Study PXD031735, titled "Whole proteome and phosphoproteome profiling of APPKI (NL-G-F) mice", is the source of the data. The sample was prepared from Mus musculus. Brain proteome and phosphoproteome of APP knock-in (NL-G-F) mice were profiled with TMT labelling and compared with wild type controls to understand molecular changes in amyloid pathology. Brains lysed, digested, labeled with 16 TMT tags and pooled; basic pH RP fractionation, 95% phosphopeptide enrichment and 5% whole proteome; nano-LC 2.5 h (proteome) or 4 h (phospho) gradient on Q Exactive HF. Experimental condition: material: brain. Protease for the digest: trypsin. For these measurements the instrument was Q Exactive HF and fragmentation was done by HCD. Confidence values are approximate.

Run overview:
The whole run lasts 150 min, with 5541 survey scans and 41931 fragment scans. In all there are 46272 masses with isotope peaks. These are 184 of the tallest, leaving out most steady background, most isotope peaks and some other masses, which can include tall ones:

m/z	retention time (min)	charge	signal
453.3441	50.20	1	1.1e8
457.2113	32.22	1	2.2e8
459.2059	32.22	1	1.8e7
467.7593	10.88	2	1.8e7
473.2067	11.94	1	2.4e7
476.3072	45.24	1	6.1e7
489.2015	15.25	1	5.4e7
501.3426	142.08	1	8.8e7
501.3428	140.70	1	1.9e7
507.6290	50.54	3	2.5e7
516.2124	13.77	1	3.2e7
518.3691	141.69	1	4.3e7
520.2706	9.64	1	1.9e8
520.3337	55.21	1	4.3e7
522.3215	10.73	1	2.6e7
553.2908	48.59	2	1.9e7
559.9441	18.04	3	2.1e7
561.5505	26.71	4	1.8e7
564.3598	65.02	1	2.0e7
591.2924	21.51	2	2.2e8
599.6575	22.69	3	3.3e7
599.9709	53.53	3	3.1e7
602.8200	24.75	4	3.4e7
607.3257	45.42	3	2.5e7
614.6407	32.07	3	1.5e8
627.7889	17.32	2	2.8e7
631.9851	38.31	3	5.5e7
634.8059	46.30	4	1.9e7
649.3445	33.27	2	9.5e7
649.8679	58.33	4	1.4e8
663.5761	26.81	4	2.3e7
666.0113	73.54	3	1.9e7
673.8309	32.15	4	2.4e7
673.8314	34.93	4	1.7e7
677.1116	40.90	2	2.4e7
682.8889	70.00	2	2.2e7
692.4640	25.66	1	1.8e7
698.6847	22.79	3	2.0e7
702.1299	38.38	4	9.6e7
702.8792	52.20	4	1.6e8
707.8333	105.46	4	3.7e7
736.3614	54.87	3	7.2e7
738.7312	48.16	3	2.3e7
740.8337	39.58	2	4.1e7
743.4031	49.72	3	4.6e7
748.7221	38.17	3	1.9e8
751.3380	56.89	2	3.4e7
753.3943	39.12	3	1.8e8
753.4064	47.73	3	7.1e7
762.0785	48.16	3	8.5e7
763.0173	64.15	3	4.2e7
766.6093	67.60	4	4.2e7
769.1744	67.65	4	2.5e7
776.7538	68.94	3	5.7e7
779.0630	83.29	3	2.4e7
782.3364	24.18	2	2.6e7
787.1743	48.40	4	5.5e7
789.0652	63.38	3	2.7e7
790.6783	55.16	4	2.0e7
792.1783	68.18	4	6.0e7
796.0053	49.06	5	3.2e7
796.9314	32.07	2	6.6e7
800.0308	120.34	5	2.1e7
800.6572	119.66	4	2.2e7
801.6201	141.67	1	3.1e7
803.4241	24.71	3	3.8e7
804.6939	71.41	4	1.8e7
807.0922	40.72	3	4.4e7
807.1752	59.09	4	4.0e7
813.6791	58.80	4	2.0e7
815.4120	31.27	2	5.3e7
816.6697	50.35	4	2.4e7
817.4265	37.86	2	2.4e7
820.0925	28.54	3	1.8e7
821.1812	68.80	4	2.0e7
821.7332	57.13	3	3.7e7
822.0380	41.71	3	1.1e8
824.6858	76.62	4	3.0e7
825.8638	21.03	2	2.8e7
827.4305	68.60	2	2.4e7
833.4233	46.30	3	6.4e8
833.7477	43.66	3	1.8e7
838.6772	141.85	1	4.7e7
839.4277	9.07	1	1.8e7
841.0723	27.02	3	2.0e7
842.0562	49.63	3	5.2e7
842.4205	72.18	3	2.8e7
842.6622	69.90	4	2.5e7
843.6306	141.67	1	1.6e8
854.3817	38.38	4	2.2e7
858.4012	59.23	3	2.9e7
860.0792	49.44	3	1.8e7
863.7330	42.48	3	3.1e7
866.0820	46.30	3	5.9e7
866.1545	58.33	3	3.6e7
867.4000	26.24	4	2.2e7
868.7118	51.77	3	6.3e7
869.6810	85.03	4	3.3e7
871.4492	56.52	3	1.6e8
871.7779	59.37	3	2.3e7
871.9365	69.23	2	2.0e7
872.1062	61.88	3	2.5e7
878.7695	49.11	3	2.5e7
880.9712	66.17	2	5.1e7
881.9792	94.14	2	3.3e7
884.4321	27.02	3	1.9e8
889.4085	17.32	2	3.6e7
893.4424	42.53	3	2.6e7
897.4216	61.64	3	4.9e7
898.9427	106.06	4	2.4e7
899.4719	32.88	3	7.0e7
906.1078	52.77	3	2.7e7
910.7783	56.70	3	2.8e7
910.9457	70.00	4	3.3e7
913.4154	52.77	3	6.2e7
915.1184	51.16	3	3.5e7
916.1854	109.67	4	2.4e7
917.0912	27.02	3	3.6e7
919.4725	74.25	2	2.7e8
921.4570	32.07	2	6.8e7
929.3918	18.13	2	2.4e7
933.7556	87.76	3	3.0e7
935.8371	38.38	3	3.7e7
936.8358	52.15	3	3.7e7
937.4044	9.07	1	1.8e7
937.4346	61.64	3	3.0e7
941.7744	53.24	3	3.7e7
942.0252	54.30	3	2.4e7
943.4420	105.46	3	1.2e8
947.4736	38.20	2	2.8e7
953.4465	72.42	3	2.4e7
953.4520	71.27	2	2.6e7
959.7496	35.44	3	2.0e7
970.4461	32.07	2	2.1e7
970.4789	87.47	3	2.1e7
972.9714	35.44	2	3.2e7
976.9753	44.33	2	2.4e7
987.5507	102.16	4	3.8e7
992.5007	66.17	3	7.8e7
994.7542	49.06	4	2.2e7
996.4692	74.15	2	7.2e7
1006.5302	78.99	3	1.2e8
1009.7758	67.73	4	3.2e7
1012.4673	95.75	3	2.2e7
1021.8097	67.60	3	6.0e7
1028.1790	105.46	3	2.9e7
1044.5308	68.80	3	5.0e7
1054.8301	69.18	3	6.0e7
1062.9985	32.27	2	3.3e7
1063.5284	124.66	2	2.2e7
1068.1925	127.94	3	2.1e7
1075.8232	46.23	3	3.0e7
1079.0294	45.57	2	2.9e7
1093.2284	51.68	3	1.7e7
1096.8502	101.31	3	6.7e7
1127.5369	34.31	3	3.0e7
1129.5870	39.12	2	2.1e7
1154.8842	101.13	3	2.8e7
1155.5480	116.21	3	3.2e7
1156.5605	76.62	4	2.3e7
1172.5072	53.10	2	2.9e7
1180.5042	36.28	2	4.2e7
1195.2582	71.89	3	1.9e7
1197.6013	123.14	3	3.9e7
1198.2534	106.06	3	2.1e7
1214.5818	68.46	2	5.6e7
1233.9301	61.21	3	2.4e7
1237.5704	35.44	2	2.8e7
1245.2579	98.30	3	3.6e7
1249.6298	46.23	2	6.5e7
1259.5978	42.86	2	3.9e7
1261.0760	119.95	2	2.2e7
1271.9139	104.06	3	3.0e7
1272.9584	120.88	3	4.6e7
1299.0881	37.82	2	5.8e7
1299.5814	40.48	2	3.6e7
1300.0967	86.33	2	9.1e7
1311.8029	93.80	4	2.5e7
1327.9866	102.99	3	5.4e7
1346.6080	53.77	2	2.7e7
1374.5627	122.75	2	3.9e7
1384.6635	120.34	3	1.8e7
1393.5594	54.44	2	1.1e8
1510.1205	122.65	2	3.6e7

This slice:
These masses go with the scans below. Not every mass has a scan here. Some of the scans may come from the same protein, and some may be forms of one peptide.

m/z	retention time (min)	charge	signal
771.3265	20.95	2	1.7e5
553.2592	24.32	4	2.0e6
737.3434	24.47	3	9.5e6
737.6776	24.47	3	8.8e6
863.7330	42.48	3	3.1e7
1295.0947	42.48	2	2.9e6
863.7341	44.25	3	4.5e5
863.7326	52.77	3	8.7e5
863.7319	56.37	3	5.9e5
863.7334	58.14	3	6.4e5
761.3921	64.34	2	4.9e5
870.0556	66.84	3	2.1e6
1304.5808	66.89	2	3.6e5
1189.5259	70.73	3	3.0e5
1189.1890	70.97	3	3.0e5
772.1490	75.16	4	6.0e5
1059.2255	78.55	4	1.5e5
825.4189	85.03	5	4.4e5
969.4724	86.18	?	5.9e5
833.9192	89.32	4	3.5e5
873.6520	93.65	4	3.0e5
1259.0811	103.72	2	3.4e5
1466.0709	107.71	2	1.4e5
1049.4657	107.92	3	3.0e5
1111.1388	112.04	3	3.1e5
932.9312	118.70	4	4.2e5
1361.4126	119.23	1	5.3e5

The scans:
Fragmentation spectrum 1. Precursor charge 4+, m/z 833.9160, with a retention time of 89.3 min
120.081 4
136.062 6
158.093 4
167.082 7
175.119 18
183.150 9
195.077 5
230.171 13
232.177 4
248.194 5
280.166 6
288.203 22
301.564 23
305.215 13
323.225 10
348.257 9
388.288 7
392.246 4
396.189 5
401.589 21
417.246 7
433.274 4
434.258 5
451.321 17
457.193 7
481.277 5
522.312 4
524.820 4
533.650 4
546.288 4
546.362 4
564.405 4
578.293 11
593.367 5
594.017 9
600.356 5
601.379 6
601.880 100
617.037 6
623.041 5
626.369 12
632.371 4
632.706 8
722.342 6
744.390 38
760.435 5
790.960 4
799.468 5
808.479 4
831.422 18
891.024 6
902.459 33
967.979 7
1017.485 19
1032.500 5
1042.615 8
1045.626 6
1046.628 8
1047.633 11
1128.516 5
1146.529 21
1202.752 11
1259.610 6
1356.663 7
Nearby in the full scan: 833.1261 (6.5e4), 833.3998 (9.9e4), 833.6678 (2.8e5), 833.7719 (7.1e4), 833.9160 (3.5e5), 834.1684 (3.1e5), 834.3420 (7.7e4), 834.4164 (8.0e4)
Ranking: {"[TMTpro]-ERPK[TMTpro]T[Phospho]PPSNLS[Phospho]PIEDASPTEELR with an M+1 precursor": "good"}
Protein: Protein piccolo (Pclo, Q9QYX7)
Fragment ions: 158.093 -> y1-NH3+, 175.119 -> y1+, 288.203 -> y2+, 305.215 -> whole tag, 396.189 -> internal-PPSN, 417.246 -> y3+, 434.258 -> b1+, 457.193 -> internal-PTEE, 546.288 -> y4+, 601.880 -> b5-H3PO4++, 744.390 -> y6+, 799.468 -> b9-H3PO4++, 831.422 -> y7+, 902.459 -> y8+, 1017.485 -> y9+, 1128.516 -> y10-H2O+, 1146.529 -> y10+, 1202.752 -> b5-H3PO4+, 1259.610 -> y11+, 1356.663 -> y12+

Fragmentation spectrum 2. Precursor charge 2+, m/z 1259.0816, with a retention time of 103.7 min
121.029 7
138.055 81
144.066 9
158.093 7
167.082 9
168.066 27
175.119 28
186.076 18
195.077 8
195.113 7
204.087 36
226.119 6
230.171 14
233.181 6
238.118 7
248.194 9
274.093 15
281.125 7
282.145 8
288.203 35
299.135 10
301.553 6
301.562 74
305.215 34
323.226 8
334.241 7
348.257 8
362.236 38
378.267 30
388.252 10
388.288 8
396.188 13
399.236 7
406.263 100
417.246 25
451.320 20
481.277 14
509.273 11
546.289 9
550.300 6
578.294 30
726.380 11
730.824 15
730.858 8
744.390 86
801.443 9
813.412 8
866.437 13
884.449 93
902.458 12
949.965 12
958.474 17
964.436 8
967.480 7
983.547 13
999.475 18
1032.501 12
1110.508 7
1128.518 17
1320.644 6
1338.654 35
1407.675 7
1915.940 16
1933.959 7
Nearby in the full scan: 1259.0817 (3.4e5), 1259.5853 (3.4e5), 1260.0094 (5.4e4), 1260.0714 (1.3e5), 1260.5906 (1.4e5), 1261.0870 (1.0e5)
Ranking: {"[TMTpro]-TPPSNLS[Phospho]PIEDAS[Phospho]PTEELR": "firm"}
Protein: Protein piccolo (Pclo, Q9QYX7) (or a close relative)
Fragment ions: 158.093 -> y1-NH3+, 175.119 -> y1+, 195.113 -> internal-PP, 281.125 -> internal-PSN-H2O, 282.145 -> internal-PPS, 288.203 -> y2+, 299.135 -> internal-PSN, 305.215 -> whole tag, 378.267 -> a1+, 396.188 -> internal-PPSN, 399.236 -> y3-H2O+, 406.263 -> b1+, 417.246 -> y3+, 509.273 -> internal-PPSNL, 546.289 -> y4+, 726.380 -> y6-H2O+, 744.390 -> y6+, 801.443 -> b5+, 813.412 -> y7-H3PO4+, 884.449 -> y8-H3PO4+, 983.547 -> b7-H3PO4+, 999.475 -> y9-H3PO4+, 1128.518 -> y10-H3PO4+, 1338.654 -> y12-H3PO4+

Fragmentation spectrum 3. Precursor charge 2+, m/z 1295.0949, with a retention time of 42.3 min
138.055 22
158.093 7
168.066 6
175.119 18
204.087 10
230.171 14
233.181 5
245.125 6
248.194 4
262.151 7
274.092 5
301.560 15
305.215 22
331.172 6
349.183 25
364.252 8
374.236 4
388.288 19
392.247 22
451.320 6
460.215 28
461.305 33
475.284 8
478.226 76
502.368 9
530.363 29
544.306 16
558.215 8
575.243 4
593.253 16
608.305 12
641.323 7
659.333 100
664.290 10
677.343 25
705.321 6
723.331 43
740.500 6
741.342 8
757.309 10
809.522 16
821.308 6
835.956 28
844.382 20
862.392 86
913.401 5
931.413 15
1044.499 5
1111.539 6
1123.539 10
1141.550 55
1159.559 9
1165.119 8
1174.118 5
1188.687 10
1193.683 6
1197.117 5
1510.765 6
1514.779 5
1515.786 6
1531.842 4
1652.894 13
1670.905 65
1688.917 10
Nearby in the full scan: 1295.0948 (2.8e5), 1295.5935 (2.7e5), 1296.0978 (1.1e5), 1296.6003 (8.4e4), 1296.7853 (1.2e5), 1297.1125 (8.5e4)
Ranking: {"[TMTpro]-SM[Oxidation]S[Phospho]DPK[TMTpro]PLS[Phospho]PTADESSR": "good"}
Protein: Protein piccolo (Pclo, Q9QYX7)
Fragment ions: 158.093 -> y1-NH3+, 175.119 -> y1+, 245.125 -> y2-NH3+, 262.151 -> y2+, 305.215 -> whole tag, 331.172 -> y3-H2O+, 349.183 -> y3+, 364.252 -> a1+, 392.247 -> b1+, 460.215 -> y4-H2O+, 475.284 -> b2-CH4SO+, 478.226 -> y4+, 502.368 -> internal-PK[TMTpro]-CO, 530.363 -> internal-PK[TMTpro], 575.243 -> y5-H2O+, 593.253 -> y5+, 608.305 -> b3-H3PO4+, 664.290 -> y6+, 723.331 -> b4-H3PO4+, 740.500 -> internal-PK[TMTpro]PL, 757.309 -> b4-CH4SO+, 821.308 -> b4+, 835.956 -> y13-H3PO4++, 844.382 -> y8-H2O+, 862.392 -> y8+, 931.413 -> y9-H3PO4+, 1044.499 -> y10-H3PO4+, 1141.550 -> y11-H3PO4+, 1670.905 -> y13-H3PO4+

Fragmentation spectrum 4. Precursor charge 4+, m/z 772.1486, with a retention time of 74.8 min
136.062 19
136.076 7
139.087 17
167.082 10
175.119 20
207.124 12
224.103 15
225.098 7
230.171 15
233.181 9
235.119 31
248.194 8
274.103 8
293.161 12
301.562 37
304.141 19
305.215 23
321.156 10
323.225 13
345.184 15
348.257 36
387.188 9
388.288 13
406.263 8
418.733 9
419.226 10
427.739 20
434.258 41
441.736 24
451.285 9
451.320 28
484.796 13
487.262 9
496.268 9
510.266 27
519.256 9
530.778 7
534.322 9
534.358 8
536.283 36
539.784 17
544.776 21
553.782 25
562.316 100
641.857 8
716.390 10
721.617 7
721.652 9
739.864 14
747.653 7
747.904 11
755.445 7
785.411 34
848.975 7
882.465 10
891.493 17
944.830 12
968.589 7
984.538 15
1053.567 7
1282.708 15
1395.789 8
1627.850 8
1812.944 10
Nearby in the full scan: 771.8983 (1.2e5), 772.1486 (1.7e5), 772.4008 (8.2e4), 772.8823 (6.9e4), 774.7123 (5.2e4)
Ranking: {"[TMTpro]-EQPGS[Phospho]PHSVSGEILGQEK[TMTpro]PTYR with an M+1 precursor": "firm"}
Protein: Protein piccolo (Pclo, Q9QYX7)
Fragment ions: 136.076 -> Imm-Y, 175.119 -> y1+, 207.124 -> internal-PH-CO, 225.098 -> internal-HS, 235.119 -> internal-PH, 274.103 -> internal-SGE, 305.215 -> whole tag, 321.156 -> y2-NH3+, 387.188 -> internal-SGEI, 406.263 -> a1+, 434.258 -> b1+, 484.796 -> y5++, 510.266 -> b7-H3PO4++, 519.256 -> y4-NH3+, 534.322 -> a2+, 536.283 -> y4+, 553.782 -> b8-H3PO4++, 562.316 -> b2+, 641.857 -> y8++, 716.390 -> b4+, 739.864 -> b12-H3PO4++, 785.411 -> b5-H3PO4+, 882.465 -> b6-H3PO4+, 891.493 -> y13++, 968.589 -> y5+, 984.538 -> y15++, 1282.708 -> y8+, 1395.789 -> y9+

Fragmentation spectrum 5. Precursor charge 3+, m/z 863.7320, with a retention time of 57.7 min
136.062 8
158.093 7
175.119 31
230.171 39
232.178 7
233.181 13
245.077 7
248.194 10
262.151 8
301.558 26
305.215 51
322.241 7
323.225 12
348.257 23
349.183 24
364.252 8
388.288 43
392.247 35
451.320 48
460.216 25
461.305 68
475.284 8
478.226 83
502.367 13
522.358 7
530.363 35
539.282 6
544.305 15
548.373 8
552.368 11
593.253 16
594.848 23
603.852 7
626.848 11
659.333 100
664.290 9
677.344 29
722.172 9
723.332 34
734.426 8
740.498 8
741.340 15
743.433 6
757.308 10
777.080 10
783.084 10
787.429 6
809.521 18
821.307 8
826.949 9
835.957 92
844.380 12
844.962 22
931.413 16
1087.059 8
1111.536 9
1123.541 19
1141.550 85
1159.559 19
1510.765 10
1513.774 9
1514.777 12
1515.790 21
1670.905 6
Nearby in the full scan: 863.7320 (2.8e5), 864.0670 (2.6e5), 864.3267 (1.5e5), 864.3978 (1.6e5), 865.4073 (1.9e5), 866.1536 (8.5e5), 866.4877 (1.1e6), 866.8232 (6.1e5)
The same neutral mass as scan 3, at another charge, but 15 min later. Recurring here: scan 3's b1+, b4+, y1+, y2+, y3+, y4+, y5+ and y6+.
Ranking: {"[TMTpro]-SM[Oxidation]S[Phospho]DPK[TMTpro]PLS[Phospho]PTADESSR": "fair", "[TMTpro]-SM[Oxidation]S[Phospho]DPK[TMTpro]PLSPT[Phospho]ADESSR": "speculative"}
Positional isomers that this scan does not fully resolve.
Protein: Protein piccolo (Pclo, Q9QYX7)
Fragment ions for the leading candidate: 158.093 -> y1-NH3+, 175.119 -> y1+, 262.151 -> y2+, 305.215 -> whole tag, 349.183 -> y3+, 364.252 -> a1+, 392.247 -> b1+, 460.216 -> y4-H2O+, 475.284 -> b2-CH4SO+, 478.226 -> y4+, 539.282 -> b2+, 593.253 -> y5+, 626.848 -> b6-H3PO4++, 664.290 -> y6+, 723.332 -> b4-H3PO4+, 740.498 -> internal-PK[TMTpro]PL, 757.308 -> b4-CH4SO+, 787.429 -> y12-H3PO4++, 821.307 -> b4+, 835.957 -> y13-H3PO4++, 844.380 -> y8-H2O+, 931.413 -> y9-H3PO4+, 1141.550 -> y11-H3PO4+, 1670.905 -> y13-H3PO4+

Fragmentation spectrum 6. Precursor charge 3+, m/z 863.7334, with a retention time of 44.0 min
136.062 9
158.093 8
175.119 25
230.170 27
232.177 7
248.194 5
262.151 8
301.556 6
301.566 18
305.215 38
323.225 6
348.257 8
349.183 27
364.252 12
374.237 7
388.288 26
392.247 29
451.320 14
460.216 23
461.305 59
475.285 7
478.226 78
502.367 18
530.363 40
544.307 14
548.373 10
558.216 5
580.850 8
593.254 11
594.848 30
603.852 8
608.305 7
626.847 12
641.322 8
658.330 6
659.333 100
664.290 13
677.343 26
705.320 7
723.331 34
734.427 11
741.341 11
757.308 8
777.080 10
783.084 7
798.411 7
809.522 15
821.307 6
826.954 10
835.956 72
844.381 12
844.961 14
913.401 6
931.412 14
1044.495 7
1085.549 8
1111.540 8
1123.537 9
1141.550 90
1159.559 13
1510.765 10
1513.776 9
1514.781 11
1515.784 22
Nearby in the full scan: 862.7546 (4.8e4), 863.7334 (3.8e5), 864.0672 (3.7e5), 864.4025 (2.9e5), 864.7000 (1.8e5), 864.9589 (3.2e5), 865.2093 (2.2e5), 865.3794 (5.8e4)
Same neutral mass as scan 3, in a different charge state, but 2 min later. A modification may sit on another residue here, which would move the fragments between the two sites. Recurring here: scan 3's b1+, b4+, y1+, y2+, y3+, y4+, y5+ and y6+.
Ranking: {"[TMTpro]-SM[Oxidation]S[Phospho]DPK[TMTpro]PLSPT[Phospho]ADESSR": "tentative", "[TMTpro]-SM[Oxidation]S[Phospho]DPK[TMTpro]PLS[Phospho]PTADESSR": "speculative"}
Positional isomers that this scan does not fully resolve.
Protein: Protein piccolo (Pclo, Q9QYX7)
Fragment ions for the leading candidate: 158.093 -> y1-NH3+, 175.119 -> y1+, 262.151 -> y2+, 305.215 -> whole tag, 349.183 -> y3+, 364.252 -> a1+, 392.247 -> b1+, 460.216 -> y4-H2O+, 475.285 -> b2-CH4SO+, 478.226 -> y4+, 502.367 -> internal-PK[TMTpro]-CO, 530.363 -> internal-PK[TMTpro], 593.254 -> y5+, 608.305 -> b3-H3PO4+, 626.847 -> b6-H3PO4++, 664.290 -> y6+, 723.331 -> b4-H3PO4+, 757.308 -> b4-CH4SO+, 821.307 -> b4+, 835.956 -> y13-H3PO4++, 844.381 -> y8-H3PO4+, 931.412 -> y9-H3PO4+, 1044.495 -> y10-H3PO4+, 1141.550 -> y11-H3PO4+

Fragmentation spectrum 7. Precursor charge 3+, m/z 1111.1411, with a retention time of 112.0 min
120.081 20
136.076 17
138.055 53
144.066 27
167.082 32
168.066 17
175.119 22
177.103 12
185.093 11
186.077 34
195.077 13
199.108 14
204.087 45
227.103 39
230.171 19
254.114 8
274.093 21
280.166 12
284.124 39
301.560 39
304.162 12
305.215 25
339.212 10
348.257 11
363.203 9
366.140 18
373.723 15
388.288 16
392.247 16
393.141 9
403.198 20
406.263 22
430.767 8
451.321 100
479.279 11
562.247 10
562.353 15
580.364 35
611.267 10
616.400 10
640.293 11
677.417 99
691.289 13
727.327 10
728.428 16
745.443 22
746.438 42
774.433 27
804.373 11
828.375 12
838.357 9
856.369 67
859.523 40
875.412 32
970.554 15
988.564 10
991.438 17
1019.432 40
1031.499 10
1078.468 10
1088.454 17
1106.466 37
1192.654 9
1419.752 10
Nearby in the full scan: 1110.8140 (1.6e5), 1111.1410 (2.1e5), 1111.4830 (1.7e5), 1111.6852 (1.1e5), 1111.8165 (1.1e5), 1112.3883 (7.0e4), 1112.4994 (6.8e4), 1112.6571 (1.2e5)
Ranking: {"[+304.2071]-SSC[+58.0055]SEYSPS[+79.9663]IESDPEGFEIS[+79.9663]PEK[+304.2071] with an M+1 precursor": "tentative", "[+304.2071]-SSC[+58.0055]SEYSPSIES[+79.9663]DPEGFEIS[+79.9663]PEK[+304.2071] with an M+1 precursor": "speculative"}
Positional isomers that this scan does not fully resolve.
Protein: Protein piccolo (Pclo, Q9QYX7)
Fragment ions for the leading candidate: 120.081 -> Imm-F, 136.076 -> Imm-Y, 167.082 -> internal-SP-H2O, 185.093 -> internal-SP, 199.108 -> internal-PE-CO, 227.103 -> internal-PE, 284.124 -> internal-PEG, 305.215 -> whole tag, 339.212 -> y3++, 373.723 -> y4-H3PO4++, 392.247 -> b1+, 451.321 -> y1+, 479.279 -> b2+, 562.353 -> y2-H2O+, 580.364 -> y2+, 640.293 -> b3+, 677.417 -> y3+, 727.327 -> b4+, 746.438 -> y4-H3PO4+, 828.375 -> a5+, 838.357 -> b5-H2O+, 856.369 -> b5+, 859.523 -> y5-H3PO4+, 988.564 -> y6-H3PO4+, 991.438 -> a6+, 1019.432 -> b6+, 1078.468 -> a7+, 1088.454 -> b7-H2O+, 1106.466 -> b7+, 1192.654 -> y8-H3PO4+

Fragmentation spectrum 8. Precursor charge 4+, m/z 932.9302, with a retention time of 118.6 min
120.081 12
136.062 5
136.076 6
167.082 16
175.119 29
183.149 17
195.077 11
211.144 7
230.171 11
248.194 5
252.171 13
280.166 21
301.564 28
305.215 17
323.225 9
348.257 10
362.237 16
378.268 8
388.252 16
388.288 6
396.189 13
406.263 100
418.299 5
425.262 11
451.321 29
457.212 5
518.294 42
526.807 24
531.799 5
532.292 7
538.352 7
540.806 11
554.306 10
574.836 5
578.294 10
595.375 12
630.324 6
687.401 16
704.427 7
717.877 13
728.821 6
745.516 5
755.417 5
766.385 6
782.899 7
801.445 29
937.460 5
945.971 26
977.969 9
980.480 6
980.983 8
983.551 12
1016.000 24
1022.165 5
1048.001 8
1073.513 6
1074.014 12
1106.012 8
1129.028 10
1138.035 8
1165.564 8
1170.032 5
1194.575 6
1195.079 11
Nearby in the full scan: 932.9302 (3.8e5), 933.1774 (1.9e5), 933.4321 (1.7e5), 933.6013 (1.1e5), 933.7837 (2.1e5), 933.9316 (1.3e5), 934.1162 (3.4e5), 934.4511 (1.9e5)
Ranking: {"[TMTpro]-TPPSNLS[Phospho]PIEDAS[Phospho]PTEELRQAAEM[Oxidation]EELHR with an M+1 precursor": "good"}
Protein: Protein piccolo (Pclo, Q9QYX7) (or a close relative)
Fragment ions: 175.119 -> y1+, 305.215 -> whole tag, 378.268 -> a1+, 396.189 -> internal-PPSN, 406.263 -> b1+, 425.262 -> y3+, 554.306 -> y4+, 687.401 -> b4+, 766.385 -> y6-CH4SO+, 801.445 -> b5+, 945.971 -> y16-CH4SO++, 977.969 -> y16++, 983.551 -> b7-H3PO4+, 1048.001 -> y18-H3PO4++, 1165.564 -> y10-CH4SO+, 1170.032 -> y20-H3PO4++

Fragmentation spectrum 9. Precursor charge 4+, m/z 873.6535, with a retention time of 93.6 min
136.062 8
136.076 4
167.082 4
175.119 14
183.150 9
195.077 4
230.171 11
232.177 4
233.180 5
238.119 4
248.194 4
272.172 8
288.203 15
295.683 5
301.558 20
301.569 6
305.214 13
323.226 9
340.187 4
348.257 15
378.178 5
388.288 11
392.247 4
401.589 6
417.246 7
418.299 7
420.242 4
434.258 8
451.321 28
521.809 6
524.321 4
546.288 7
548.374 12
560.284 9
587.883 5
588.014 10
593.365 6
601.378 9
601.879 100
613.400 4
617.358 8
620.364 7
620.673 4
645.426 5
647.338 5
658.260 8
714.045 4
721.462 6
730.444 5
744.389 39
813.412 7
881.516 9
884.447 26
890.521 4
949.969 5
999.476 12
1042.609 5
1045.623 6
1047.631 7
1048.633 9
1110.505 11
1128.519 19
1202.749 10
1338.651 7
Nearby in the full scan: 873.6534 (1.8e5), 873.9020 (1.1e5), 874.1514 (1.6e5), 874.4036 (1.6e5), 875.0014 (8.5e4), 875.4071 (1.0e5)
Relative to scan 2, the neutral mass is about 974.44 Da heavier. Recurring here: scan 2's y1+, y2+, y3+, y4+ and y6+.
Ranking: {"[TMTpro]-ERPK[TMTpro]T[Phospho]PPS[Phospho]NLS[Phospho]PIEDAS[Phospho]PTEELR": "firm"}
Protein: Protein piccolo (Pclo, Q9QYX7)
Fragment ions: 175.119 -> y1+, 288.203 -> y2+, 295.683 -> b2++, 305.214 -> whole tag, 340.187 -> internal-PIE, 417.246 -> y3+, 434.258 -> b1+, 546.288 -> y4+, 601.879 -> b5-H3PO4++, 647.338 -> y5+, 744.389 -> y6+, 813.412 -> y7-H3PO4+, 884.447 -> y8-H3PO4+, 999.476 -> y9-H3PO4+, 1128.519 -> y10-H3PO4+, 1202.749 -> b5-H3PO4+, 1338.651 -> y12-H3PO4+

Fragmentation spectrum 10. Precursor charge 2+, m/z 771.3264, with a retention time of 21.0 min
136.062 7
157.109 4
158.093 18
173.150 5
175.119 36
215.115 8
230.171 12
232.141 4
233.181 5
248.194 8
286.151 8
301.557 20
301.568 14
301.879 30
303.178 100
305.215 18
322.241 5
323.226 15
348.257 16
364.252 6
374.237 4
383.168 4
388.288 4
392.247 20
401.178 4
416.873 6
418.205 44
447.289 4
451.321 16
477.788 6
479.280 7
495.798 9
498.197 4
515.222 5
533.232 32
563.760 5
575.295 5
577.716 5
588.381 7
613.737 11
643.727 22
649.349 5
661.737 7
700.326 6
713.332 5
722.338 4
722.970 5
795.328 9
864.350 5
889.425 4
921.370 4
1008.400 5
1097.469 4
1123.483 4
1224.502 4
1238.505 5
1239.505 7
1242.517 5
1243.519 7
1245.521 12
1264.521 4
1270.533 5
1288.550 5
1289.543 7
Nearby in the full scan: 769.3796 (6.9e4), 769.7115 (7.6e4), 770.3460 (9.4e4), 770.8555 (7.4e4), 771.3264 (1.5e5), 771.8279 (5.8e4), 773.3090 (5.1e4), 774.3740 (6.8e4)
Ranking: {"[TMTpro]-SSTS[Phospho]FDDDAGR": "good", "[TMTpro]-SST[Phospho]SFDDDAGR": "speculative"}
Positional isomers that this scan does not fully resolve.
Protein: Protein piccolo (Pclo, Q9QYX7)
Fragment ions for the leading candidate: 157.109 -> y1-H2O+, 158.093 -> y1-NH3+, 175.119 -> y1+, 215.115 -> y2-NH3+, 232.141 -> y2+, 286.151 -> y3-NH3+, 303.178 -> y3+, 305.215 -> whole tag, 364.252 -> a1+, 392.247 -> b1+, 401.178 -> y4-NH3+, 418.205 -> y4+, 479.280 -> b2+, 515.222 -> y5-H2O+, 533.232 -> y5+, 649.349 -> b4-H3PO4+, 722.338 -> prec-H3PO4++, 795.328 -> y7+, 864.350 -> y8-H3PO4+

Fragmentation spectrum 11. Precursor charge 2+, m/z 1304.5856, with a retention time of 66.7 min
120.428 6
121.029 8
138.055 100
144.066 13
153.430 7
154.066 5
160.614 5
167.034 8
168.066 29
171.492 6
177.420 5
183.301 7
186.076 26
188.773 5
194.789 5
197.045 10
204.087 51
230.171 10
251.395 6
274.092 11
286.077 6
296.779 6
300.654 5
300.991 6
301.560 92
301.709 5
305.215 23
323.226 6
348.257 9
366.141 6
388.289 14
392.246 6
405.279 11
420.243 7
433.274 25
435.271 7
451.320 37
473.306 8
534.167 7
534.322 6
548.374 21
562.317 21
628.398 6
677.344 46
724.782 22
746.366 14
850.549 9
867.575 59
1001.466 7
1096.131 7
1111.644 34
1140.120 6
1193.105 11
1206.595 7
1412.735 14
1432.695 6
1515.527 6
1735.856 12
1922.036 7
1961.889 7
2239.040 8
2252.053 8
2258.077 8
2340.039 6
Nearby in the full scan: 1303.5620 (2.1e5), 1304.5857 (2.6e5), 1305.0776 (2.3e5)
Ranking: {"[TMTpro]-QEDS[Phospho]QGS[Phospho]GEDEDFIRK[TMTpro]": "good"}
Protein: Protein piccolo (Pclo, Q9QYX7)
Fragment ions: 305.215 -> whole tag, 405.279 -> a1+, 433.274 -> b1+, 451.320 -> y1+, 534.322 -> a2+, 562.317 -> b2+, 677.344 -> b3+, 746.366 -> b4-H3PO4+, 850.549 -> y4-NH3+, 867.575 -> y4+, 1111.644 -> y6+, 1412.735 -> y9+

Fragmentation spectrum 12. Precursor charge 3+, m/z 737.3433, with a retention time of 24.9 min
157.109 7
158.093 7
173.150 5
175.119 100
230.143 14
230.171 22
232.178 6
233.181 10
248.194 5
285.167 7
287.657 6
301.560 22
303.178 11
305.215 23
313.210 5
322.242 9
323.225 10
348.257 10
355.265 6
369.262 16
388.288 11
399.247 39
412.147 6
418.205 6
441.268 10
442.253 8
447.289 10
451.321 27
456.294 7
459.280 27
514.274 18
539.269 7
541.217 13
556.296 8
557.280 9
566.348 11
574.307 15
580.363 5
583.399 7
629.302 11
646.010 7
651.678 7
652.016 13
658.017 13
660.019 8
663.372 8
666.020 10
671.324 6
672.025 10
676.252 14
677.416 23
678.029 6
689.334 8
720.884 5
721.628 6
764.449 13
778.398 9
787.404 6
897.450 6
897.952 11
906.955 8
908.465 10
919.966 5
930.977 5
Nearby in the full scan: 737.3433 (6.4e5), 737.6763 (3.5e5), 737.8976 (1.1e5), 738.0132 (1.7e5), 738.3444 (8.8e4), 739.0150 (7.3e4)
Ranking: {"[TMTpro]-K[TMTpro]SS[Phospho]TS[Phospho]FDDDAGRR": "speculative", "[TMTpro]-K[TMTpro]S[Phospho]STS[Phospho]FDDDAGRR": "speculative", "[TMTpro]-K[TMTpro]SST[Phospho]S[Phospho]FDDDAGRR": "speculative", "[TMTpro]-K[TMTpro]SS[Phospho]T[Phospho]SFDDDAGRR": "speculative"}
Positional isomers that this scan does not fully resolve.
Protein: Protein piccolo (Pclo, Q9QYX7), if the peptide is right
Fragment ions for the leading candidate: 157.109 -> y1-H2O+, 158.093 -> y1-NH3+, 175.119 -> y1+, 230.143 -> y4++, 285.167 -> internal-AGR, 287.657 -> y5++, 305.215 -> whole tag, 313.210 -> y2-H2O+, 369.262 -> b1++, 441.268 -> y4-H2O+, 442.253 -> y4-NH3+, 447.289 -> b3-H3PO4++, 459.280 -> y4+, 556.296 -> y5-H2O+, 557.280 -> y5-NH3+, 574.307 -> y5+, 671.324 -> y6-H2O+, 689.334 -> y6+

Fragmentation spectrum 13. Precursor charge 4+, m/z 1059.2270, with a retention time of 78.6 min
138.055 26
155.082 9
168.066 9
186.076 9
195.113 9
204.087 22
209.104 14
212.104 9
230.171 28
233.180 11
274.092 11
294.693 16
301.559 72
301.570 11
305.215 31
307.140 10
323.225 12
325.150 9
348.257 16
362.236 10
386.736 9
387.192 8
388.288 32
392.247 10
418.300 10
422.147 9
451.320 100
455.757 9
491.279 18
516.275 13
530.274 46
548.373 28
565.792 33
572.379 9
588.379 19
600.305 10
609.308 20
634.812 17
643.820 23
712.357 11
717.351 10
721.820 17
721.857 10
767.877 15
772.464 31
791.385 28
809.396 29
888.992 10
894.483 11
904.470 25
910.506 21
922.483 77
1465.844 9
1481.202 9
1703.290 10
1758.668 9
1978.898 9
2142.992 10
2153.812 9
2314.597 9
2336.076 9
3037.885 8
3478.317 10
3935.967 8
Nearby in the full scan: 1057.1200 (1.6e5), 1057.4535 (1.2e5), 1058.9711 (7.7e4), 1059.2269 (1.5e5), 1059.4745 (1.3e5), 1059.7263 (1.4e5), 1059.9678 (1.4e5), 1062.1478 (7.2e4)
Ranking: {"[TMTpro]-GEGSSSLHASS[Phospho]FTPGTS[Phospho]PTSVSSLDEDSDSSPSHK[TMTpro] with an M+1 precursor": "speculative", "[TMTpro]-GEGSSSLHAS[Phospho]SFTPGTS[Phospho]PTSVSSLDEDSDSSPSHK[TMTpro] with an M+1 precursor": "speculative", "[TMTpro]-GEGSSSLHASS[Phospho]FTPGTSPTSVSSLDEDSDSS[Phospho]PSHK[TMTpro] with an M+1 precursor": "speculative"}
Positional isomers that this scan does not fully resolve.
Protein: Protein piccolo (Pclo, Q9QYX7), if the peptide is right
Fragment ions for the leading candidate: 155.082 -> internal-PG, 209.104 -> internal-HA, 294.693 -> y2++, 305.215 -> whole tag, 362.236 -> b1+, 386.736 -> y4++, 451.320 -> y1+, 491.279 -> b2+, 530.274 -> b8++, 565.792 -> b9++, 588.379 -> y2+, 600.305 -> b10-H2O++, 609.308 -> b10++, 643.820 -> b11-H3PO4++, 717.351 -> b12-H3PO4++, 767.877 -> b13-H3PO4++, 772.464 -> y4+, 791.385 -> b6-H2O+, 809.396 -> b6+, 894.483 -> a7+, 904.470 -> b7-H2O+, 922.483 -> b7+

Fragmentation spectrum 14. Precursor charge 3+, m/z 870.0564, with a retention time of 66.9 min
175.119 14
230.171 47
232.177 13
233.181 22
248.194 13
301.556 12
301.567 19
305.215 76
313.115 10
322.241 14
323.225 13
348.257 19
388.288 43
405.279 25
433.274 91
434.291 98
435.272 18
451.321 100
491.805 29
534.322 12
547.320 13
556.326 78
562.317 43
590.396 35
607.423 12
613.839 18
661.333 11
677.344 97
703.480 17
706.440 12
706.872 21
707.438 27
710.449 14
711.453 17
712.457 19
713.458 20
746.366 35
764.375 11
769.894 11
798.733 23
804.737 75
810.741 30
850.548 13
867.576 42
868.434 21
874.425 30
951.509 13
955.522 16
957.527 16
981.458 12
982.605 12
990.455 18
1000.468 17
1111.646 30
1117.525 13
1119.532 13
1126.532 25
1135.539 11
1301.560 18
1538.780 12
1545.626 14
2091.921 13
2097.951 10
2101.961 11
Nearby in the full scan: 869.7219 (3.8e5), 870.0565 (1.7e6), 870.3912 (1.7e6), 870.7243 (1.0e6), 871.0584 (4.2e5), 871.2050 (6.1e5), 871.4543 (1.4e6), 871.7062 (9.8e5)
Same neutral mass as scan 11, at another charge and at about the same time. Recurring here: that scan's b1+, b2+, b3+, y1+, y4+ and y6+.
Ranking: {"[TMTpro]-QEDS[Phospho]QGS[Phospho]GEDEDFIRK[TMTpro]": "firm"}
Protein: Protein piccolo (Pclo, Q9QYX7)
Fragment ions: 305.215 -> whole tag, 405.279 -> a1+, 433.274 -> b1+, 434.291 -> y4++, 451.321 -> y1+, 491.805 -> y5++, 534.322 -> a2+, 547.320 -> y6-H2O++, 556.326 -> y6++, 562.317 -> b2+, 590.396 -> y2-NH3+, 607.423 -> y2+, 613.839 -> y7++, 677.344 -> b3+, 703.480 -> y3-NH3+, 706.872 -> y9++, 746.366 -> b4-H3PO4+, 769.894 -> y11-H3PO4++, 850.548 -> y4-NH3+, 867.576 -> y4+, 874.425 -> b5-H3PO4+, 982.605 -> y5+, 1111.646 -> y6+, 1538.780 -> y11-H3PO4+

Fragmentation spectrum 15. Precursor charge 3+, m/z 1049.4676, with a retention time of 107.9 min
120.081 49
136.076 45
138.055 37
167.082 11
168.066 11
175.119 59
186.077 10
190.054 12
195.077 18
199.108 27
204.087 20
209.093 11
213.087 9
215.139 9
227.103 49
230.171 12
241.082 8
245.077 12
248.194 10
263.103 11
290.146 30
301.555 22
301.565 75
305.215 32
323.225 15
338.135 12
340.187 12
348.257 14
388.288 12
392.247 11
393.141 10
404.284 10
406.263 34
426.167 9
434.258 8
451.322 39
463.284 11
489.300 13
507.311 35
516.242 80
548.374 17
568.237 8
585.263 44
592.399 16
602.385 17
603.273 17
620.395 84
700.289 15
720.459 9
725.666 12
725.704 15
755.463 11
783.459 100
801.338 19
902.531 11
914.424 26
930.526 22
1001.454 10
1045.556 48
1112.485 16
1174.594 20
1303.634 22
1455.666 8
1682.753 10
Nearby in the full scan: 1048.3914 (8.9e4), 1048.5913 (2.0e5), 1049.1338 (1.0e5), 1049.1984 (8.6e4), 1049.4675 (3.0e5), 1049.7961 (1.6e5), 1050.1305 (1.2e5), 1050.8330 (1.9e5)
Ranking: {"[TMTpro]-TTLYFDEEPELEM[Oxidation]ESLTDS[Phospho]PEDR": "good"}
Protein: Protein piccolo (Pclo, Q9QYX7)
Fragment ions: 120.081 -> Imm-F, 136.076 -> Imm-Y, 175.119 -> y1+, 199.108 -> internal-EP-CO, 209.093 -> internal-EP-H2O, 215.139 -> internal-TL, 227.103 -> internal-EP, 245.077 -> internal-DE, 263.103 -> internal-FD, 290.146 -> y2+, 305.215 -> whole tag, 340.187 -> internal-PEL, 406.263 -> b1+, 426.167 -> internal-YFD, 489.300 -> b2-H2O+, 507.311 -> b2+, 516.242 -> y4+, 585.263 -> y5-H3PO4+, 592.399 -> a3+, 602.385 -> b3-H2O+, 620.395 -> b3+, 700.289 -> y6-H3PO4+, 755.463 -> a4+, 783.459 -> b4+, 801.338 -> y7-H3PO4+, 902.531 -> a5+, 914.424 -> y8-H3PO4+, 930.526 -> b5+, 1001.454 -> y9-H3PO4+, 1045.556 -> b6+, 1174.594 -> b7+, 1303.634 -> b8+

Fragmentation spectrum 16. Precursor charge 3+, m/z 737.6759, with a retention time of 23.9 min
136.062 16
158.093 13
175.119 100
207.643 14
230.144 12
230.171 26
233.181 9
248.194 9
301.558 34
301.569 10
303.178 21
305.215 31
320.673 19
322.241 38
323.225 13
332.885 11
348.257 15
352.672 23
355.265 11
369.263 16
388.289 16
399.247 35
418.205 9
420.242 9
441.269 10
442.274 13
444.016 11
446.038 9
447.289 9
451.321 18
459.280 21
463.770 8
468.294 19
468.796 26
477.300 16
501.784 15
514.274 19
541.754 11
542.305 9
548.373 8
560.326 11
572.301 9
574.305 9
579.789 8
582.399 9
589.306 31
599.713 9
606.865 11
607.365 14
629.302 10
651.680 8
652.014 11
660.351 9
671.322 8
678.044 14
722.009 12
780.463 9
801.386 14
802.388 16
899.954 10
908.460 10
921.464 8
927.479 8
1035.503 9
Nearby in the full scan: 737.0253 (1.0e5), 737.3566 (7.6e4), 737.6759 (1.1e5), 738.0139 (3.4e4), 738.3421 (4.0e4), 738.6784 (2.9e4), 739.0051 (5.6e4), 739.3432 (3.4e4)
Ranking: {"[TMTpro]-K[TMTpro]SS[Phospho]TS[Phospho]FDDDAGRR with an M+1 precursor": "speculative", "[TMTpro]-K[TMTpro]S[Phospho]STS[Phospho]FDDDAGRR with an M+1 precursor": "speculative", "[TMTpro]-K[TMTpro]SS[Phospho]T[Phospho]SFDDDAGRR with an M+1 precursor": "speculative", "[TMTpro]-K[TMTpro]S[Phospho]ST[Phospho]SFDDDAGRR with an M+1 precursor": "speculative"}
Positional isomers that this scan does not fully resolve.
Protein: Protein piccolo (Pclo, Q9QYX7), if the peptide is right
Fragment ions for the leading candidate: 158.093 -> y1-NH3+, 175.119 -> y1+, 230.144 -> y4++, 305.215 -> whole tag, 369.263 -> b1++, 441.269 -> y4-H2O+, 447.289 -> b3-H3PO4++, 459.280 -> y4+, 574.305 -> y5+, 671.322 -> y6-H2O+

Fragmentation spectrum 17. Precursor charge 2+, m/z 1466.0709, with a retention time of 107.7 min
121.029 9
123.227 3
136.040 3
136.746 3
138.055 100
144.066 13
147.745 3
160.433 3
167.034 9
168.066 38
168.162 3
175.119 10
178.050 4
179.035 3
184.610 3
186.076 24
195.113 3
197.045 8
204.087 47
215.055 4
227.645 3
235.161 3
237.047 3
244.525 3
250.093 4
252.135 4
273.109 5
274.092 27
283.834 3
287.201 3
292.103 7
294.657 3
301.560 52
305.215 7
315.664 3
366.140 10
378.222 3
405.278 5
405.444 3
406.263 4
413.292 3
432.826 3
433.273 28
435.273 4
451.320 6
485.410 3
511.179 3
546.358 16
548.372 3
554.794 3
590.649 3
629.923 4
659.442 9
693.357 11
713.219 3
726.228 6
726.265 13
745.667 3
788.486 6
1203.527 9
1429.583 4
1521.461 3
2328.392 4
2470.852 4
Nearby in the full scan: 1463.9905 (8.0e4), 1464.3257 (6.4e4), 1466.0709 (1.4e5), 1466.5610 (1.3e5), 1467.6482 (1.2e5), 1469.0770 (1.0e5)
Ranking: {"[TMTpro]-QIIEM[Oxidation]S[Phospho]ADEDAS[Phospho]GS[Phospho]EDEEFIR": "fair"}
Protein: Protein piccolo (Pclo, Q9QYX7), if the peptide is right
Fragment ions: 175.119 -> y1+, 305.215 -> whole tag, 405.278 -> a1+, 433.273 -> b1+, 435.273 -> y3+, 546.358 -> b2+, 659.442 -> b3+, 693.357 -> y5+, 788.486 -> b4+

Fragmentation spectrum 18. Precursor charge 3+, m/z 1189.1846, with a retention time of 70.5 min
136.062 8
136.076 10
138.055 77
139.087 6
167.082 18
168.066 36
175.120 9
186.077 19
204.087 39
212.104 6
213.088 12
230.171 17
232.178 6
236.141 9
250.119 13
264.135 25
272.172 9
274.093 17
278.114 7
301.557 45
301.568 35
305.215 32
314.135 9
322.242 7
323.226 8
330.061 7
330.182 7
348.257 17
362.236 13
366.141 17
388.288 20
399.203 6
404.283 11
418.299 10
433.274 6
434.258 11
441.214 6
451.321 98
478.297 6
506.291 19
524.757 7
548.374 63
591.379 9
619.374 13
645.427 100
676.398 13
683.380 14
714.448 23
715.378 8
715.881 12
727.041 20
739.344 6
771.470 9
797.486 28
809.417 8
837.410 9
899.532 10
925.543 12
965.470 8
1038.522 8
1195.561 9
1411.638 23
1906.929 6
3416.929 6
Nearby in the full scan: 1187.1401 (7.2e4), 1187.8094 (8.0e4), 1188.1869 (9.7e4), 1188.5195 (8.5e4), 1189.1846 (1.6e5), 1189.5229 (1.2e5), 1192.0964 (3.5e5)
Ranking: {"[+304.2071]-GGSLGC[+58.0055]QTETDPDTQS[+79.9663]PPYM[+15.9949]GATS[+79.9663]PPK[+304.2071] with an M+1 precursor": "speculative", "[+304.2071]-GGSLGC[+58.0055]QTETDPDTQSPPY[+79.9663]M[+15.9949]GATS[+79.9663]PPK[+304.2071] with an M+1 precursor": "speculative", "[+304.2071]-GGSLGC[+58.0055]QTETDPDTQSPPYM[+15.9949]GAT[+79.9663]S[+79.9663]PPK[+304.2071] with an M+1 precursor": "speculative", "[+304.2071]-GGSLGC[+58.0055]QTETDPDT[+79.9663]QSPPYM[+15.9949]GATS[+79.9663]PPK[+304.2071] with an M+1 precursor": "speculative"}
Positional isomers that this scan does not fully resolve.
Protein: Protein piccolo (Pclo, Q9QYX7)
Fragment ions for the leading candidate: 136.076 -> Imm-Y, 305.215 -> whole tag, 314.135 -> internal-TDP, 362.236 -> b1+, 451.321 -> y1+, 478.297 -> a3+, 506.291 -> b3+, 548.374 -> y2+, 591.379 -> a4+, 619.374 -> b4+, 645.427 -> y3+, 676.398 -> b5+, 714.448 -> y4-H3PO4+, 809.417 -> a6+, 837.410 -> b6+, 965.470 -> b7+, 1195.561 -> b9+, 1411.638 -> b11+

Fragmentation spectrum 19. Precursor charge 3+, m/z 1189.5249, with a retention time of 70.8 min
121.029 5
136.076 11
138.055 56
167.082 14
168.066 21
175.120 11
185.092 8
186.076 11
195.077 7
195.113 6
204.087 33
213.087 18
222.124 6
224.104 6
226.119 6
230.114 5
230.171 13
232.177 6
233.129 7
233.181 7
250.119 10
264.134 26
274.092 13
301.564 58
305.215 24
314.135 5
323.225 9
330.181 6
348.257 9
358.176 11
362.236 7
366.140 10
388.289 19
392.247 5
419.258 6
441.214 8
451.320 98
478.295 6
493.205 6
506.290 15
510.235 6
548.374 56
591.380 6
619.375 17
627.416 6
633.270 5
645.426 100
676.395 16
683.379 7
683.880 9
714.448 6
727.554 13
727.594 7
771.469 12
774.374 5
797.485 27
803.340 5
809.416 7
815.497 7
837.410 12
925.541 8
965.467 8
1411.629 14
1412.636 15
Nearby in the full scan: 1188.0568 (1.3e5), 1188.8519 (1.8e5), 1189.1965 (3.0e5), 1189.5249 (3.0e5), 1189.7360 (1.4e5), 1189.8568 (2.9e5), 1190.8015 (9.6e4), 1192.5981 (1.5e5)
Ranking: {"[+304.2071]-GGSLGC[+58.0055]QTETDPDTQS[+79.9663]PPYM[+15.9949]GATS[+79.9663]PPK[+304.2071] with an M+2 precursor": "tentative", "[+304.2071]-GGSLGC[+58.0055]QTETDPDTQSPPY[+79.9663]M[+15.9949]GATS[+79.9663]PPK[+304.2071] with an M+2 precursor": "speculative", "[+304.2071]-GGSLGC[+58.0055]QTETDPDT[+79.9663]QSPPYM[+15.9949]GATS[+79.9663]PPK[+304.2071] with an M+2 precursor": "speculative"}
Positional isomers that this scan does not fully resolve.
Protein: Protein piccolo (Pclo, Q9QYX7)
Fragment ions for the leading candidate: 136.076 -> Imm-Y, 230.114 -> internal-GAT, 305.215 -> whole tag, 314.135 -> internal-TDP, 358.176 -> internal-PPY, 362.236 -> b1+, 419.258 -> b2+, 451.320 -> y1+, 478.295 -> a3+, 506.290 -> b3+, 548.374 -> y2+, 591.380 -> a4+, 619.375 -> b4+, 627.416 -> y3-H2O+, 633.270 -> internal-PPYM[+15.9949]GA, 645.426 -> y3+, 676.395 -> b5+, 714.448 -> y4-H3PO4+, 809.416 -> a6+, 815.497 -> y5-H3PO4+, 837.410 -> b6+, 965.467 -> b7+, 1411.629 -> b11+, 1412.636 -> b11+ isotope

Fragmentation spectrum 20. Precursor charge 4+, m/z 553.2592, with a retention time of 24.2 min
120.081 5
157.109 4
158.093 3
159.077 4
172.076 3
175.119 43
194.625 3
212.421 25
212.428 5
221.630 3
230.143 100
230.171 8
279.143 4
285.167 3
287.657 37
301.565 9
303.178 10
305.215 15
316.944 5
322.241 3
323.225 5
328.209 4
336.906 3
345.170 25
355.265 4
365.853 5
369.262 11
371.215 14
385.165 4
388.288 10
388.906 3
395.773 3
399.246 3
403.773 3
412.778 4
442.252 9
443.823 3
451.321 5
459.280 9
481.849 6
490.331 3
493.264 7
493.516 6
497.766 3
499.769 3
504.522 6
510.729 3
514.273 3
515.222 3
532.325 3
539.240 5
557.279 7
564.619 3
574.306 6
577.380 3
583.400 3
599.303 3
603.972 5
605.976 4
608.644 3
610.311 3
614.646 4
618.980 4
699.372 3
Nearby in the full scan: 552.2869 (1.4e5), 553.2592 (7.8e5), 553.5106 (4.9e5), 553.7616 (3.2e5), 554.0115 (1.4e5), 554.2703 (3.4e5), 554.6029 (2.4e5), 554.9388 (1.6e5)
Ranking: {"[TMTpro]-K[TMTpro]S[Phospho]STS[Phospho]FDDDAGRR": "tentative", "[TMTpro]-K[TMTpro]SS[Phospho]TS[Phospho]FDDDAGRR": "speculative", "[TMTpro]-K[TMTpro]SST[Phospho]S[Phospho]FDDDAGRR": "speculative", "[TMTpro]-K[TMTpro]S[Phospho]S[Phospho]TSFDDDAGRR": "speculative"}
Positional isomers that this scan does not fully resolve.
Protein: Protein piccolo (Pclo, Q9QYX7)
Fragment ions for the leading candidate: 120.081 -> Imm-F, 157.109 -> y1-H2O+, 158.093 -> y1-NH3+, 175.119 -> y1+, 194.625 -> y3++, 221.630 -> y4-NH3++, 230.143 -> y4++, 279.143 -> y5-NH3++, 285.167 -> internal-AGR, 287.657 -> y5++, 305.215 -> whole tag, 345.170 -> y6++, 369.262 -> b1++, 371.215 -> y3-NH3+, 403.773 -> b2-H3PO4++, 442.252 -> y4-NH3+, 459.280 -> y4+, 510.729 -> y9-H3PO4++, 557.279 -> y5-NH3+, 574.306 -> y5+

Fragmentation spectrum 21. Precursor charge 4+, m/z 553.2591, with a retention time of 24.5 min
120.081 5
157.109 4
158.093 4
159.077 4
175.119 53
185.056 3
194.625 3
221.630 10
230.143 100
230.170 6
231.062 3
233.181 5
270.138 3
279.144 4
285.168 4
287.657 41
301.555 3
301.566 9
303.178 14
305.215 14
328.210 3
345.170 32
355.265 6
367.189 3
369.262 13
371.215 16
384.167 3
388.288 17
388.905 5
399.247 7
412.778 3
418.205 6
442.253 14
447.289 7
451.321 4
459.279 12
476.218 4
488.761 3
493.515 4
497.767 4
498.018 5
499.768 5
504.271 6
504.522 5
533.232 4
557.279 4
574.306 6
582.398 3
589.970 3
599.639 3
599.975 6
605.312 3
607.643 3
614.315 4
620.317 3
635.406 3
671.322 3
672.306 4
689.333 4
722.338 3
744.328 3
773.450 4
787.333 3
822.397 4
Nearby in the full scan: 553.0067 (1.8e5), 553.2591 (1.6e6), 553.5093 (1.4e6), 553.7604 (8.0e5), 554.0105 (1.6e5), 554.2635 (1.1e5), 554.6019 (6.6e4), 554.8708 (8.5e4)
Ranking: {"[TMTpro]-K[TMTpro]SS[Phospho]TS[Phospho]FDDDAGRR": "tentative", "[TMTpro]-K[TMTpro]SS[Phospho]T[Phospho]SFDDDAGRR": "speculative", "[TMTpro]-K[TMTpro]S[Phospho]STS[Phospho]FDDDAGRR": "speculative", "[TMTpro]-K[TMTpro]S[Phospho]ST[Phospho]SFDDDAGRR": "speculative"}
Positional isomers that this scan does not fully resolve.
Protein: Protein piccolo (Pclo, Q9QYX7)
Fragment ions for the leading candidate: 120.081 -> Imm-F, 157.109 -> y1-H2O+, 158.093 -> y1-NH3+, 175.119 -> y1+, 194.625 -> y3++, 221.630 -> y4-NH3++, 230.143 -> y4++, 231.062 -> internal-DD, 279.144 -> y5-NH3++, 285.168 -> internal-AGR, 287.657 -> y5++, 305.215 -> whole tag, 345.170 -> y6++, 369.262 -> b1++, 371.215 -> y3-NH3+, 412.778 -> b2++, 442.253 -> y4-NH3+, 447.289 -> b3-H3PO4++, 459.279 -> y4+, 476.218 -> y8++, 557.279 -> y5-NH3+, 574.306 -> y5+, 671.322 -> y6-H2O+, 672.306 -> y6-NH3+, 689.333 -> y6+, 787.333 -> y7-NH3+

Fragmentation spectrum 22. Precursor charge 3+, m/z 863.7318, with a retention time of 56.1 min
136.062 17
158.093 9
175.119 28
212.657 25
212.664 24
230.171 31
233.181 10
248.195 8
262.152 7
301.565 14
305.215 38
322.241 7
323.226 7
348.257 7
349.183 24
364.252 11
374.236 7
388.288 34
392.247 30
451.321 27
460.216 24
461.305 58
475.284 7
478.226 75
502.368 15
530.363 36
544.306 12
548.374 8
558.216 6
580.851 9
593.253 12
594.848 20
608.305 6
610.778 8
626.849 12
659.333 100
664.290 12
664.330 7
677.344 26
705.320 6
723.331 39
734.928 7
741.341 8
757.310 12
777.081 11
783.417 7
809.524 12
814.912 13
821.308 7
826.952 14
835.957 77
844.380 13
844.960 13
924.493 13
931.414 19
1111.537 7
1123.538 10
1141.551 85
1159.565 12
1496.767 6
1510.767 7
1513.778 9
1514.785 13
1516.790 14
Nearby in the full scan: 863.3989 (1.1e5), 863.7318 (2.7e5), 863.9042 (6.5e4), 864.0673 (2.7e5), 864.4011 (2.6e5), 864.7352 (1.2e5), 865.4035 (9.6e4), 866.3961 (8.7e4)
Ranking: {"[TMTpro]-SM[Oxidation]S[Phospho]DPK[TMTpro]PLSPT[Phospho]ADESSR": "tentative", "[TMTpro]-SM[Oxidation]S[Phospho]DPK[TMTpro]PLS[Phospho]PTADESSR": "tentative"}
Positional isomers that this scan does not fully resolve.
Protein: Protein piccolo (Pclo, Q9QYX7)
Fragment ions for the leading candidate: 158.093 -> y1-NH3+, 175.119 -> y1+, 262.152 -> y2+, 305.215 -> whole tag, 349.183 -> y3+, 364.252 -> a1+, 392.247 -> b1+, 460.216 -> y4-H2O+, 475.284 -> b2-CH4SO+, 478.226 -> y4+, 593.253 -> y5+, 608.305 -> b3-H3PO4+, 626.849 -> b6-H3PO4++, 664.290 -> y6+, 723.331 -> b4-H3PO4+, 757.310 -> b4-CH4SO+, 821.308 -> b4+, 835.957 -> y13-H3PO4++, 844.380 -> y8-H3PO4+, 931.414 -> y9-H3PO4+, 1141.551 -> y11-H3PO4+

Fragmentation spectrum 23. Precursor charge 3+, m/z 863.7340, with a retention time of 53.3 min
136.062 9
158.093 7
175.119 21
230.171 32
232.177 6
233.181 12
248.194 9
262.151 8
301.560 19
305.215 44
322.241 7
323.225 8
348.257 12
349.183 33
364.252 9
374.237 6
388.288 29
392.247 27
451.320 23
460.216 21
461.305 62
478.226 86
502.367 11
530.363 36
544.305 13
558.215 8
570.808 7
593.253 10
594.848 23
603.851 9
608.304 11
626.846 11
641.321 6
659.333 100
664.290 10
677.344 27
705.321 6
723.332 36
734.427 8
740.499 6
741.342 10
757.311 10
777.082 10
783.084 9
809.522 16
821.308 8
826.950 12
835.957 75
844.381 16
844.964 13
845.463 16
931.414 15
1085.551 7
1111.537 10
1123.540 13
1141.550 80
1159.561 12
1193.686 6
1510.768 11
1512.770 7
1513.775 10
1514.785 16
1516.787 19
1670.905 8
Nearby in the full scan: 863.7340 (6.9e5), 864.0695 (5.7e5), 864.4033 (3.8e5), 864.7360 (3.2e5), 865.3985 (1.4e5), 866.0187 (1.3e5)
Ranking: {"[TMTpro]-SM[Oxidation]S[Phospho]DPK[TMTpro]PLS[Phospho]PTADESSR": "tentative", "[TMTpro]-SM[Oxidation]S[Phospho]DPK[TMTpro]PLSPT[Phospho]ADESSR": "tentative"}
Positional isomers that this scan does not fully resolve.
Protein: Protein piccolo (Pclo, Q9QYX7)
Fragment ions for the leading candidate: 158.093 -> y1-NH3+, 175.119 -> y1+, 262.151 -> y2+, 305.215 -> whole tag, 349.183 -> y3+, 364.252 -> a1+, 392.247 -> b1+, 460.216 -> y4-H2O+, 478.226 -> y4+, 593.253 -> y5+, 608.304 -> b3-H3PO4+, 626.846 -> b6-H3PO4++, 664.290 -> y6+, 723.332 -> b4-H3PO4+, 740.499 -> internal-PK[TMTpro]PL, 757.311 -> b4-CH4SO+, 821.308 -> b4+, 835.957 -> y13-H3PO4++, 844.381 -> y8-H2O+, 931.414 -> y9-H3PO4+, 1141.550 -> y11-H3PO4+, 1670.905 -> y13-H3PO4+

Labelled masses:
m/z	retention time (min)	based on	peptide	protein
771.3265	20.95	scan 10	[TMTpro]-SSTS[Phospho]FDDDAGR (site uncertain)	Pclo
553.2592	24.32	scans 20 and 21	[TMTpro]-K[TMTpro]SS[Phospho]TS[Phospho]FDDDAGRR (site uncertain)	Pclo
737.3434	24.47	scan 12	[TMTpro]-K[TMTpro]SS[Phospho]TS[Phospho]FDDDAGRR (only a guess)	Pclo, if the peptide is right
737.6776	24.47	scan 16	[TMTpro]-K[TMTpro]SS[Phospho]TS[Phospho]FDDDAGRR with an M+1 precursor (only a guess)	Pclo, if the peptide is right
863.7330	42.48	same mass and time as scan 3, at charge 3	[TMTpro]-SM[Oxidation]S[Phospho]DPK[TMTpro]PLS[Phospho]PTADESSR	Pclo
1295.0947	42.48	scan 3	[TMTpro]-SM[Oxidation]S[Phospho]DPK[TMTpro]PLS[Phospho]PTADESSR	Pclo
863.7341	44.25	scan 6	[TMTpro]-SM[Oxidation]S[Phospho]DPK[TMTpro]PLSPT[Phospho]ADESSR (site uncertain)	Pclo
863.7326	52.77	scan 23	[TMTpro]-SM[Oxidation]S[Phospho]DPK[TMTpro]PLS[Phospho]PTADESSR (site uncertain)	Pclo
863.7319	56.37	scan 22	[TMTpro]-SM[Oxidation]S[Phospho]DPK[TMTpro]PLSPT[Phospho]ADESSR (site uncertain)	Pclo
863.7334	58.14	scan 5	[TMTpro]-SM[Oxidation]S[Phospho]DPK[TMTpro]PLS[Phospho]PTADESSR (site uncertain)	Pclo
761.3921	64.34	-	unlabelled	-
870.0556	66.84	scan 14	[TMTpro]-QEDS[Phospho]QGS[Phospho]GEDEDFIRK[TMTpro]	Pclo
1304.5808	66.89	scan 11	[TMTpro]-QEDS[Phospho]QGS[Phospho]GEDEDFIRK[TMTpro]	Pclo
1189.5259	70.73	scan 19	[+304.2071]-GGSLGC[+58.0055]QTETDPDTQS[+79.9663]PPYM[+15.9949]GATS[+79.9663]PPK[+304.2071] with an M+2 precursor (site uncertain)	Pclo
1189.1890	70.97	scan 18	[+304.2071]-GGSLGC[+58.0055]QTETDPDTQS[+79.9663]PPYM[+15.9949]GATS[+79.9663]PPK[+304.2071] with an M+1 precursor (site uncertain)	Pclo
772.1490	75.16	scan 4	[TMTpro]-EQPGS[Phospho]PHSVSGEILGQEK[TMTpro]PTYR with an M+1 precursor	Pclo
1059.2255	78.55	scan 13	[TMTpro]-GEGSSSLHASS[Phospho]FTPGTS[Phospho]PTSVSSLDEDSDSSPSHK[TMTpro] with an M+1 precursor (only a guess)	Pclo, if the peptide is right
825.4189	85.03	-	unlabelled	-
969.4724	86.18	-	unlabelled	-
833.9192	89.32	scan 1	[TMTpro]-ERPK[TMTpro]T[Phospho]PPSNLS[Phospho]PIEDASPTEELR with an M+1 precursor	Pclo
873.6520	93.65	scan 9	[TMTpro]-ERPK[TMTpro]T[Phospho]PPS[Phospho]NLS[Phospho]PIEDAS[Phospho]PTEELR	Pclo
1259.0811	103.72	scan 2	[TMTpro]-TPPSNLS[Phospho]PIEDAS[Phospho]PTEELR	Pclo (or a close relative)
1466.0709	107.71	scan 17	[TMTpro]-QIIEM[Oxidation]S[Phospho]ADEDAS[Phospho]GS[Phospho]EDEEFIR (uncertain)	Pclo, if the peptide is right
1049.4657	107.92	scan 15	[TMTpro]-TTLYFDEEPELEM[Oxidation]ESLTDS[Phospho]PEDR	Pclo
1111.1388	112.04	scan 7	[+304.2071]-SSC[+58.0055]SEYSPS[+79.9663]IESDPEGFEIS[+79.9663]PEK[+304.2071] with an M+1 precursor (site uncertain)	Pclo
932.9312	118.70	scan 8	[TMTpro]-TPPSNLS[Phospho]PIEDAS[Phospho]PTEELRQAAEM[Oxidation]EELHR with an M+1 precursor	Pclo (or a close relative)
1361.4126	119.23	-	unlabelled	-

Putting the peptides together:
- Scans 1, 2, 3, 4, 5, 6, 7, 8, 9, 10, 11, 14, 15, 18, 19, 20, 21, 22 and 23: 11 peptides of Protein piccolo (Pclo, Q9QYX7). These scans cover residues 1478-1493, 1549-1561, 1624-1646, 1756-1811, 2284-2305, 3491-3517 and 3608-3624 of its 5068 residues. 2 of the peptides could also come from a close relative. Scans 12, 13, 16 and 17 may belong here too.